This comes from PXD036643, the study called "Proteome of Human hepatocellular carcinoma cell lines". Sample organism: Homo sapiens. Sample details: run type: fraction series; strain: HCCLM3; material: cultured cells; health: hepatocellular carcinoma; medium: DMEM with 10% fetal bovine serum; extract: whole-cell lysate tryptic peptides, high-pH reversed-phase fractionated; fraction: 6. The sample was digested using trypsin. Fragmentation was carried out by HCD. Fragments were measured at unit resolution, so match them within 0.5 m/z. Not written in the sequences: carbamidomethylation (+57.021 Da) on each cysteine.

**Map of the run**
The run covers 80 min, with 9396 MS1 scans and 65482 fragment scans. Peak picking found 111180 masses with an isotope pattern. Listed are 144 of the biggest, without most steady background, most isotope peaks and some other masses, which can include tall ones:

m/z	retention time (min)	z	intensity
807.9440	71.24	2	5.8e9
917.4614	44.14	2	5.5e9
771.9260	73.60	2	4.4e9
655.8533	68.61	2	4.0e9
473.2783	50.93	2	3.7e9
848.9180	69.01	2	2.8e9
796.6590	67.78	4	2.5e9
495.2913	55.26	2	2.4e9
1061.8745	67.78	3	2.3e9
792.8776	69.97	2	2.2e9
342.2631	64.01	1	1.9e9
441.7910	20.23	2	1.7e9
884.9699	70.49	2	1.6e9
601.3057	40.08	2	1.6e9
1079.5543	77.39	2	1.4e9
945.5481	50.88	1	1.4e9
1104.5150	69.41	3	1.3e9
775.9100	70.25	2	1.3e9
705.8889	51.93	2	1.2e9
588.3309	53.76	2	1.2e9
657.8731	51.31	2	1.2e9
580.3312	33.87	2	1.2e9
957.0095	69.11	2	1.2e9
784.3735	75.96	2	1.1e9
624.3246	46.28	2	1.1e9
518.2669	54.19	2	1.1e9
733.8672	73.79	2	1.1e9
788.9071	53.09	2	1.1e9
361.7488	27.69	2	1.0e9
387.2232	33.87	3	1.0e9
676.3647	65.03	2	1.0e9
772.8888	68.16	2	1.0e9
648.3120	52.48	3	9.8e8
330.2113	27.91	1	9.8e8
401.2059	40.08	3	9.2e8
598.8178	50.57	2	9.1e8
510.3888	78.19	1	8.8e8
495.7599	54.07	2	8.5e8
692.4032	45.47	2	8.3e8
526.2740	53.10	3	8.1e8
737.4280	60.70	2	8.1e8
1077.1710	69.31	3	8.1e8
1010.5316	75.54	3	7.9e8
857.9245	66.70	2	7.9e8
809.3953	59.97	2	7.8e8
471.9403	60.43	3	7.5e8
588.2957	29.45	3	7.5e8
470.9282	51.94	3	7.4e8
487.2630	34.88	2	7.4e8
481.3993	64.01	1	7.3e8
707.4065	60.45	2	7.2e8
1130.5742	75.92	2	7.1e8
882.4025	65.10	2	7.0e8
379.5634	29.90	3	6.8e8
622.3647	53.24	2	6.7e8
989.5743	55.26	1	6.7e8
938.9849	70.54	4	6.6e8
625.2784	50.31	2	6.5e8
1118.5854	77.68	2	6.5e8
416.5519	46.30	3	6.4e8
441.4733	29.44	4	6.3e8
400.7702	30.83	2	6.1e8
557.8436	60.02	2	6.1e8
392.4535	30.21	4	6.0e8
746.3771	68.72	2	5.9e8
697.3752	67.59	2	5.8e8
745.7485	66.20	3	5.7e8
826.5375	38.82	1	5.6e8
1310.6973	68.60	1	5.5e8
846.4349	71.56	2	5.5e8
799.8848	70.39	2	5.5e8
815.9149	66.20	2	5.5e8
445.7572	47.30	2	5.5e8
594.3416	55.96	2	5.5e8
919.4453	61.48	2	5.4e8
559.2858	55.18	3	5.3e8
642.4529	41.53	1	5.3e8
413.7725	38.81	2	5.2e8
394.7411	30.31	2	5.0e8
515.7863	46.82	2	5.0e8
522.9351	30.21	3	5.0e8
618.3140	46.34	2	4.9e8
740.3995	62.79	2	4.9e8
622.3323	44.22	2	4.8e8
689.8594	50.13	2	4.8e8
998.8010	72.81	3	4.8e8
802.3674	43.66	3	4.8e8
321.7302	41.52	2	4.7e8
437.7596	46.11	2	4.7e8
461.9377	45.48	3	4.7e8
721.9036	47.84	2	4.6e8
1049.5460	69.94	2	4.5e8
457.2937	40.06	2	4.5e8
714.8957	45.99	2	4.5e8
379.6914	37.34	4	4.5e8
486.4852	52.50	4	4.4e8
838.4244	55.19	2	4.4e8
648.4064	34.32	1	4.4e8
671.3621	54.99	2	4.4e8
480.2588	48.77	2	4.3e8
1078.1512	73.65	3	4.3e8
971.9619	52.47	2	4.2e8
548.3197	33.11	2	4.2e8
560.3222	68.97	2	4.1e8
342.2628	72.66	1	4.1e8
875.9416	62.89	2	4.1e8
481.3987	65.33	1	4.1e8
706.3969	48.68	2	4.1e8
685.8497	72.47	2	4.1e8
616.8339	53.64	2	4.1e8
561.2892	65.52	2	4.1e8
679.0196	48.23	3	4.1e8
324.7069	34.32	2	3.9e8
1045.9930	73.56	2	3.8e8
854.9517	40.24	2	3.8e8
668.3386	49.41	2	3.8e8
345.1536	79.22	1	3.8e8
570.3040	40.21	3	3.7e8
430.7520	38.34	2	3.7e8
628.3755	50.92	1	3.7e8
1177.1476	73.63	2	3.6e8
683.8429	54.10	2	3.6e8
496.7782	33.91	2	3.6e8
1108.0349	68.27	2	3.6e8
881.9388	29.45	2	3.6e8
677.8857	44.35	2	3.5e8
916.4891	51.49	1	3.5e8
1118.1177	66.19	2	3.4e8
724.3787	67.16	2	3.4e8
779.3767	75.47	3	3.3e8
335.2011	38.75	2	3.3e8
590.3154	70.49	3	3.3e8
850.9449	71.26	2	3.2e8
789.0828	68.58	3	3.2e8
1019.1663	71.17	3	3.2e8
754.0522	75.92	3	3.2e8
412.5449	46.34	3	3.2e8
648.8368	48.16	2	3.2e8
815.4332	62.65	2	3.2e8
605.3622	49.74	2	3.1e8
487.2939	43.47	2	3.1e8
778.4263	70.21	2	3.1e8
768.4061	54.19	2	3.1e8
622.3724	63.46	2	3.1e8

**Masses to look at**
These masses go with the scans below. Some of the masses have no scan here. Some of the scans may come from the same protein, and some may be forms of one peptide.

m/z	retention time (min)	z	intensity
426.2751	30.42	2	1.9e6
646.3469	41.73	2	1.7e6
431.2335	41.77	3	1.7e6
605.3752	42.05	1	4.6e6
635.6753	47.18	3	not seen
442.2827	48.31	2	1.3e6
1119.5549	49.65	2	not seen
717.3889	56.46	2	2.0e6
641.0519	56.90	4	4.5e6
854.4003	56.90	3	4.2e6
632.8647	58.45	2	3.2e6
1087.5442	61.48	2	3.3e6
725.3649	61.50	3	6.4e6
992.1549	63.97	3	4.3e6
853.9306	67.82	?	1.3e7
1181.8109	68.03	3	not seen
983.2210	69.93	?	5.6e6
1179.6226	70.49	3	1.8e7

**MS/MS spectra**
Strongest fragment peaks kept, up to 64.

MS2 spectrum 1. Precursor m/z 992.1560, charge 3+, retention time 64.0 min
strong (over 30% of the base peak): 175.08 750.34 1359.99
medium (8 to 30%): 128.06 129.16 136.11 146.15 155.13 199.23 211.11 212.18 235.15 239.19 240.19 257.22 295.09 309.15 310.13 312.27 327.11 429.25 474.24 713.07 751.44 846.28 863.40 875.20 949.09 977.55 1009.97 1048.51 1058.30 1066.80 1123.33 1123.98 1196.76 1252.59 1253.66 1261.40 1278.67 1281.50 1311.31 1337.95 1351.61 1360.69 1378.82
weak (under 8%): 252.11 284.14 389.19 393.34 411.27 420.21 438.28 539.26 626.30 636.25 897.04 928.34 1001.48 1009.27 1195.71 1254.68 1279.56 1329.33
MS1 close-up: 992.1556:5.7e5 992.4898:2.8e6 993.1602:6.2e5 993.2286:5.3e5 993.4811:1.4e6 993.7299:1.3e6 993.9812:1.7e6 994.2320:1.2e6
Assignment: QQPTQFINPETPGYVGFANLPNQVHR with a sodium ion in place of a proton (+21.982 Da); the site is not settled
Estimated confidence: 90%
From: Septin-2 (SEPTIN2, Q15019)
Fragment annotation:
- imm Y, 136.11
- y1, 175.08
- b2-18, 239.19
- b2, 257.22
- y2-17, 295.09
- y2, 312.27
- y5(2+), 327.11
- y3-18, 393.34
- y3, 411.27
- b4-17, 438.28
- y4, 539.26
- y5-17, 636.25
- y6, 750.34
- y6 M+1, 751.44
- y7, 863.40
- y8, 977.55
- y18(2+), 1009.97
- y9, 1048.51
- y19(2+), 1066.80
- y20(2+), 1123.33
- y10, 1195.71
- y21(2+), 1196.76
- y11, 1252.59
- y11 M+1, 1253.66
- a11, 1278.67
- y23(2+), 1311.31
- y12, 1351.61
- y24(2+), 1359.99

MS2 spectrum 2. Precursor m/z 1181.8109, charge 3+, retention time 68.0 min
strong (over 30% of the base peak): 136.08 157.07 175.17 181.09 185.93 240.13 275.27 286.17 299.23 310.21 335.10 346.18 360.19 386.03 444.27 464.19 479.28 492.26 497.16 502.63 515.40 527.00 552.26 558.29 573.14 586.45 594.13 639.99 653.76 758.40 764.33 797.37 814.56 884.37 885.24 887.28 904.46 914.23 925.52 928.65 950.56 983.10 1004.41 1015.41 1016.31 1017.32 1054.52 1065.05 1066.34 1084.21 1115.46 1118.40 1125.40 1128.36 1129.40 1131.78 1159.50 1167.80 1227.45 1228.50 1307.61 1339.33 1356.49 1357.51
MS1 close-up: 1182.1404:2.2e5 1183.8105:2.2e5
Assignment: SDHGSSQNTSMSSIYQNCAMEVLMSSCSQCR picked at isotope +1
Estimated confidence: 85%
Other contenders: another sequence or form (prob. 15%)
From: DENN domain-containing protein 4C (DENND4C, Q5VZ89)
Fragment annotation:
- imm Y, 136.08
- y1-18, 157.07
- y1, 175.17
- b6(2+), 286.17
- y2, 335.10
- b13(2+), 653.76
- y6, 797.37
- y7, 884.37
- y7 M+1, 885.24
- b9, 914.23
- y8, 1015.41
- y8 M+1, 1016.31
- y9, 1128.36
- y9 M+1, 1129.40
- y10, 1227.45
- y11, 1356.49

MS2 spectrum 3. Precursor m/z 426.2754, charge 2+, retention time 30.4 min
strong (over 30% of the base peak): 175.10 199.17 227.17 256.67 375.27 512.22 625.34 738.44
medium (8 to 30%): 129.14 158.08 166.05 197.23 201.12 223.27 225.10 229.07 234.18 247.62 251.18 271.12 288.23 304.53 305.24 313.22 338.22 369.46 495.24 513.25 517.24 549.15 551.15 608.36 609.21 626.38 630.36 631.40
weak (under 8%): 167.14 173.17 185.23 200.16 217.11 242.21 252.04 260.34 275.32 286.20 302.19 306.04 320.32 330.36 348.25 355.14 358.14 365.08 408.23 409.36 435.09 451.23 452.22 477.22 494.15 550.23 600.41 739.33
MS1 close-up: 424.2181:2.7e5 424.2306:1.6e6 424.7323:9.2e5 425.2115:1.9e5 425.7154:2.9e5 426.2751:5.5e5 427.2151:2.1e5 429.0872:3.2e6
Assignment: ILIHSLR
Estimated confidence: 40%
Other contenders: ILLHSLR (prob. 40%); LLIHSLR (prob. 10%); LLLHSLR (prob. 10%)
Mass alone cannot separate the I and L versions.
From: DENN domain-containing protein 4C (DENND4C, Q5VZ89) (or a close relative)
Fragment annotation (top candidate):
- y1-17, 158.08
- y1, 175.10
- a2, 199.17
- b2, 227.17
- y4(2+), 256.67
- y2-17, 271.12
- y2, 288.23
- y5(2+), 313.22
- y3-17, 358.14
- y3, 375.27
- b4, 477.22
- y4-17, 495.24
- y4, 512.22
- y4 M+1, 513.25
- y5-17, 608.36
- y5, 625.34
- y5 M+1, 626.38
- y6, 738.44
- y6 M+1, 739.33

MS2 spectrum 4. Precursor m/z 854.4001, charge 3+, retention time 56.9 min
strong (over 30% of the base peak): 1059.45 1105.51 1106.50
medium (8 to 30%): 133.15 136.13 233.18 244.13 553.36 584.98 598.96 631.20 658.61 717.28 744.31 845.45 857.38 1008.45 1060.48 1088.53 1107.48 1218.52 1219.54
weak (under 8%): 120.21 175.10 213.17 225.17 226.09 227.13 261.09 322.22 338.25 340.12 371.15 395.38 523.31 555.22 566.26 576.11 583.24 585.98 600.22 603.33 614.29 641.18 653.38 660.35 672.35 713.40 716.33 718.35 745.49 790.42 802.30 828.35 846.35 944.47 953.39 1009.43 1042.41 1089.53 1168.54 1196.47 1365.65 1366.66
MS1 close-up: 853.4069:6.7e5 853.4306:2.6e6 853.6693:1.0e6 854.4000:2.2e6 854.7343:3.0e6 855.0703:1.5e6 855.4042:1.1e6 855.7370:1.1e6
Assignment: DQYSHLLSDHFLPYQGHNSFR
Estimated confidence: 99%
From: tRNA (guanine(10)-N(2))-methyltransferase TRMT11 (TRMT11, Q7Z4G4)
Fragment annotation:
- imm F, 120.21
- imm Y, 136.13
- y1, 175.10
- b2-17, 227.13
- b2, 244.13
- y2, 322.22
- y4, 523.31
- y9(2+), 553.36
- b10(2+), 598.96
- b5-17, 614.29
- b5, 631.20
- y5, 660.35
- b11(2+), 672.35
- a6, 716.33
- y6, 717.28
- y6 M+1, 718.35
- b6, 744.31
- b6 M+1, 745.49
- y7-17, 828.35
- y7, 845.45
- y7 M+1, 846.35
- b7, 857.38
- b8, 944.47
- y8, 1008.45
- y8 M+1, 1009.43
- b9-17, 1042.41
- b9, 1059.45
- b9 M+1, 1060.48
- y9-17, 1088.53
- y9-17 M+1, 1089.53
- y9, 1105.51
- y9 M+1, 1106.50
- b10, 1196.47
- y10, 1218.52
- y10 M+1, 1219.54
- y11, 1365.65
- y11 M+1, 1366.66

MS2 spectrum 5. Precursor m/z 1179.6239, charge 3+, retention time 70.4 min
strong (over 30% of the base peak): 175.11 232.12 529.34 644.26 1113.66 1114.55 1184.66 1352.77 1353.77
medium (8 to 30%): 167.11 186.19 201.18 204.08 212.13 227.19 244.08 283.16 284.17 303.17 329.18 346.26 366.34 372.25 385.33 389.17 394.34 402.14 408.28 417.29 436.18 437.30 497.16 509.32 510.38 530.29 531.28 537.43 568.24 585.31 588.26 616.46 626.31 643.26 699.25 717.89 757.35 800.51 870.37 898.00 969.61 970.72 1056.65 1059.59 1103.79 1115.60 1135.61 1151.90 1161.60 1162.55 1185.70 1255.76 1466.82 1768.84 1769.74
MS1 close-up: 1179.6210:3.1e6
Assignment: no peptide assigned

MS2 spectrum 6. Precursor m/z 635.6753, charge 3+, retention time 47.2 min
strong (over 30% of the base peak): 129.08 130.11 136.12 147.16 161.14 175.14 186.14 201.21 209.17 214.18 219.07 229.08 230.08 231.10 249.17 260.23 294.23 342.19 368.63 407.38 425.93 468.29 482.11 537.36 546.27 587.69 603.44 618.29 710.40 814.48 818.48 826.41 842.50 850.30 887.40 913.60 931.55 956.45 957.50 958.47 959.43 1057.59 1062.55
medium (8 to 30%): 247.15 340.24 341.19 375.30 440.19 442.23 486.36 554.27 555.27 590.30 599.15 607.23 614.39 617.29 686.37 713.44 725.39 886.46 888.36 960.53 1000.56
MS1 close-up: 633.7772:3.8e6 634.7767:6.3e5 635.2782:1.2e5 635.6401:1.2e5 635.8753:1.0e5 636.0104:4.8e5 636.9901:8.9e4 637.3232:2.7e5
Assignment: TSTDHGHNLQTVQLLIK
Estimated confidence: 99%
From: Spectrin beta chain, non-erythrocytic 1 (SPTBN1, Q01082)
Fragment annotation:
- y1, 147.16
- a2, 161.14
- y2, 260.23
- b8(2+), 425.93
- b9(2+), 482.11
- y4, 486.36
- b10(2+), 546.27
- b6, 599.15
- y5, 614.39
- b13(2+), 710.40
- y6, 713.44
- y7, 814.48
- b8, 850.30

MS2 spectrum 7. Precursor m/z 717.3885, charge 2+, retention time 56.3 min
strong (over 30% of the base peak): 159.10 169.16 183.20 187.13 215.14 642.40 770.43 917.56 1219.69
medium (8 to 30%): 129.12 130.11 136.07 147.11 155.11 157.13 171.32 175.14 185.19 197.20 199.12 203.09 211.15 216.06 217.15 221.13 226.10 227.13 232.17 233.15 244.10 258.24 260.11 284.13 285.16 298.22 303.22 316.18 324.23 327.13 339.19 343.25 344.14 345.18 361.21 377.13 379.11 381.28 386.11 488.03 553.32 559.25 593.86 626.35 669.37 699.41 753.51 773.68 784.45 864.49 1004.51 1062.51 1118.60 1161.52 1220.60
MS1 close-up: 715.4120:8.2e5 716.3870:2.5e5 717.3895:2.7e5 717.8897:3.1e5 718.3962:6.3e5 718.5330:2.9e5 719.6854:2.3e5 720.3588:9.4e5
Assignment: TLTNSFQPSLLGR
Estimated confidence: 99%
From: Double-stranded RNA-specific adenosine deaminase (ADAR, P55265)
Fragment annotation:
- y1-18, 157.13
- y1, 175.14
- a2, 187.13
- b2-18, 197.20
- b2, 215.14
- y2, 232.17
- b3-18, 298.22
- b3, 316.18
- y3-18, 327.13
- y3, 345.18
- y6, 642.40
- y7, 770.43
- y8, 917.56
- y9, 1004.51
- y10, 1118.60
- y11, 1219.69
- y11 M+1, 1220.60

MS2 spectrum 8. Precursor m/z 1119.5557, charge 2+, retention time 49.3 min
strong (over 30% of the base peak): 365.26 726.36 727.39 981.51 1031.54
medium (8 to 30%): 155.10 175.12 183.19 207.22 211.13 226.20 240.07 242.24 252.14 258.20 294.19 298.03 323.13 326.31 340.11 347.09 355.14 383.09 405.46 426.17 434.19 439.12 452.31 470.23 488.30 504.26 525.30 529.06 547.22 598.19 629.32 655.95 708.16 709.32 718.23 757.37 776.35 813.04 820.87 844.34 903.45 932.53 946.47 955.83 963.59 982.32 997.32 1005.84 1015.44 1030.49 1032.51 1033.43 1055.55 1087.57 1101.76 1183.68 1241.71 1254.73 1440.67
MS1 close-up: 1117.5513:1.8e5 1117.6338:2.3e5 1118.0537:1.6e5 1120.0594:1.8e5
Assignment: VQHCICSVASDHSVGLLSLR
Estimated confidence: 99%
From: WD repeat-containing protein 7 (WDR7, Q9Y4E6)
Fragment annotation:
- y1, 175.12
- b2-17, 211.13
- b3, 365.26
- y4, 488.30
- b4, 525.30
- b11(2+), 629.32
- y9-18, 963.59
- y9, 981.51
- y9 M+1, 982.32
- b9, 1055.55
- y11, 1183.68
- y12, 1254.73
- y14, 1440.67

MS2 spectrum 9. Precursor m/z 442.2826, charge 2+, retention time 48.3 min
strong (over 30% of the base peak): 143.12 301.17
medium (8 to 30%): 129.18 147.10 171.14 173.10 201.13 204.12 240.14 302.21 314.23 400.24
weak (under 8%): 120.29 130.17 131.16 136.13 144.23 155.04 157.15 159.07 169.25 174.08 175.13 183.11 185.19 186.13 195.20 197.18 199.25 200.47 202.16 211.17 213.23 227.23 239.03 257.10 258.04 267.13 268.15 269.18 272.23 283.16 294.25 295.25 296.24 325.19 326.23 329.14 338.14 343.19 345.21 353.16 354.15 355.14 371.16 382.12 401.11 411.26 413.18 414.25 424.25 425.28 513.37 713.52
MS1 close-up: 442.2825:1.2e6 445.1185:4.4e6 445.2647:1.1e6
Assignment: GISLIVPGK
Estimated confidence: 99%
From: Rap1 GTPase-activating protein 1 (RAP1GAP, P47736)
Fragment annotation:
- y1-18, 129.18
- a2, 143.12
- y1, 147.10
- b2, 171.14
- y4(2+), 201.13
- y2, 204.12
- b3-18, 240.14
- b3, 258.04
- y3-18, 283.16
- y3, 301.17
- b4-18, 353.16
- b4, 371.16
- y4, 400.24
- y4 M+1, 401.11
- y5, 513.37
- y7, 713.52

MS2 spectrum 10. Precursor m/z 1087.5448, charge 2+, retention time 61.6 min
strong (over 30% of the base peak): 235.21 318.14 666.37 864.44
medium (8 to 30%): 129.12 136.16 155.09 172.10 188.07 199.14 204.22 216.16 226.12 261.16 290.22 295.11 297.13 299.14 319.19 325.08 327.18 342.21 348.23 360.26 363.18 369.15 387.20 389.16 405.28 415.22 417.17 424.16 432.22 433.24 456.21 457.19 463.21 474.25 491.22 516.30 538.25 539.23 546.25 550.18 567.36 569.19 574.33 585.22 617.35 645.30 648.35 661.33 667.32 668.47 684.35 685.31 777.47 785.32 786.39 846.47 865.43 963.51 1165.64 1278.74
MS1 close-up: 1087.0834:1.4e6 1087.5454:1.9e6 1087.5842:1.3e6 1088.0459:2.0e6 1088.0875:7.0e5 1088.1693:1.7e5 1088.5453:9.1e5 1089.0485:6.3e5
Assignment: NTNGSQFFITTVPTPHLDGK
Estimated confidence: 99%
From: Peptidyl-prolyl cis-trans isomerase D (PPID, Q08752)
Fragment annotation:
- y1-18, 129.12
- a2, 188.07
- b2-17, 199.14
- y2, 204.22
- b2, 216.16
- y3, 319.19
- b4-18, 369.15
- b4, 387.20
- y4-17, 415.22
- y4, 432.22
- b5-18, 456.21
- b5, 474.25
- y5, 569.19
- a6 or y11-18(2+), 574.33
- b6-17, 585.22
- y6-18, 648.35
- y6, 666.37
- y6 M+1, 667.32
- y8-18, 846.47
- y8, 864.44
- y8 M+1, 865.43
- y9, 963.51
- y11, 1165.64
- y12, 1278.74

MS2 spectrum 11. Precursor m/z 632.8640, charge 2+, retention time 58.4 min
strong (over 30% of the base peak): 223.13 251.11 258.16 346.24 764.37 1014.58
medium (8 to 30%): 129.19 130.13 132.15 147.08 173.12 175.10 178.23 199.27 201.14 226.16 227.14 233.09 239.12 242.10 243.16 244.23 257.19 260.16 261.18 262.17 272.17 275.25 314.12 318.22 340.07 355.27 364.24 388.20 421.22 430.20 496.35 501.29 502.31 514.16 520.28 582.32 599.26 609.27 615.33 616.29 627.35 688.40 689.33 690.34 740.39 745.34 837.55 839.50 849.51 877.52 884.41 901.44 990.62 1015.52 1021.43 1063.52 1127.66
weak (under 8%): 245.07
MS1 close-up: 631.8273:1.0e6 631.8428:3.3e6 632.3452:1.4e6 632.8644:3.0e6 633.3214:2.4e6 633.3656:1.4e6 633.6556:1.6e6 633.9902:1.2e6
Assignment: HLLGVEDLLQK
Estimated confidence: 99%
From: Spectrin beta chain, non-erythrocytic 1 (SPTBN1, Q01082)
Fragment annotation:
- y1, 147.08
- a2, 223.13
- b2-18, 233.09
- b2, 251.11
- y2-18, 257.19
- y2-17, 258.16
- y2, 275.25
- b3-18, 346.24
- b3, 364.24
- y3, 388.20
- b4, 421.22
- y4, 501.29
- b5, 520.28
- y5-17, 599.26
- y5, 616.29
- y6, 745.34
- b7, 764.37
- b8, 877.52
- y8-17, 884.41
- y8, 901.44
- b9, 990.62
- y9, 1014.58
- y9 M+1, 1015.52
- y10, 1127.66

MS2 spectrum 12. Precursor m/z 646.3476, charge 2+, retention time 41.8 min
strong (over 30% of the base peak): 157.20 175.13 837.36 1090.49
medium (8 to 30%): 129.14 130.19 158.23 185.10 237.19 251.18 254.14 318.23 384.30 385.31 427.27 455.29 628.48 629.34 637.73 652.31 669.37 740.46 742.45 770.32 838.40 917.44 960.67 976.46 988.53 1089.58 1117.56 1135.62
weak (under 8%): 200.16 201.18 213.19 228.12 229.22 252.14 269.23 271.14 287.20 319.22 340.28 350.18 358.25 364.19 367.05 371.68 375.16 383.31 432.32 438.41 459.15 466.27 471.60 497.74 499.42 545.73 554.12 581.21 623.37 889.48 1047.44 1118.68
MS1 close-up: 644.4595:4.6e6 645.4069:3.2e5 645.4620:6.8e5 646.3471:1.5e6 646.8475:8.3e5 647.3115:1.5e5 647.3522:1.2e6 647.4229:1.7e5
Assignment: ALNRPAFFAER
Estimated confidence: 99%
From: Annexin A7 (ANXA7, P20073)
Fragment annotation:
- a2, 157.20
- y1, 175.13
- b2, 185.10
- a3, 271.14
- y2-17, 287.20
- y3-17, 358.25
- y3, 375.16
- a4, 427.27
- b4, 455.29
- b6, 623.37
- y5-17, 652.31
- y5, 669.37
- y6, 740.46
- a7, 742.45
- b7, 770.32
- y7, 837.36
- y7 M+1, 838.40
- a8, 889.48
- b8, 917.44
- y8-17, 976.46
- b9, 988.53
- y9-18 or a10, 1089.58
- y9-17, 1090.49
- b10, 1117.56
- b10 M+1, 1118.68

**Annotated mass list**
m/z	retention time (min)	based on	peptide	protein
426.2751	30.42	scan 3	ILIHSLR (I or L uncertain)	DENND4C (or a close relative)
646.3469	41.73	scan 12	ALNRPAFFAER	ANXA7
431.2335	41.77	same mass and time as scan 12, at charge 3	ALNRPAFFAER	ANXA7
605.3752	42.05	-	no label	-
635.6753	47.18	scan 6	TSTDHGHNLQTVQLLIK	SPTBN1
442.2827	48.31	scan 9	GISLIVPGK	RAP1GAP
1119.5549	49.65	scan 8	VQHCICSVASDHSVGLLSLR	WDR7
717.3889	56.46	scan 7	TLTNSFQPSLLGR	ADAR
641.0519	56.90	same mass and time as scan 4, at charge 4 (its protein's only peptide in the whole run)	DQYSHLLSDHFLPYQGHNSFR	TRMT11 (rests on one peptide)
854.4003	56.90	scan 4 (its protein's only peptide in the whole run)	DQYSHLLSDHFLPYQGHNSFR	TRMT11 (rests on one peptide)
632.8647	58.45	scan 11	HLLGVEDLLQK	SPTBN1
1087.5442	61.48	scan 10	NTNGSQFFITTVPTPHLDGK	PPID
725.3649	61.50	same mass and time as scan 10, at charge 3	NTNGSQFFITTVPTPHLDGK	PPID
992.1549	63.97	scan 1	QQPTQFINPETPGYVGFANLPNQVHR plus a sodium ion in place of a proton (+21.982 Da), site not determined	SEPTIN2
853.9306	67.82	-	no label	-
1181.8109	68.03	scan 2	SDHGSSQNTSMSSIYQNCAMEVLMSSCSQCR picked at isotope +1	DENND4C
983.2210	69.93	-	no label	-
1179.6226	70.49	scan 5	no label	-

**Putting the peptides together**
- Scans 2 and 3: 2 peptides of DENN domain-containing protein 4C (DENND4C, Q5VZ89). These scans cover residues 418-424 and 1466-1496 of its 1909 residues. 1 of the peptides could also come from a close relative.
- Scans 6 and 11: 2 peptides of Spectrin beta chain, non-erythrocytic 1 (SPTBN1, Q01082). These scans cover residues 559-569 and 1509-1525 of its 2364 residues.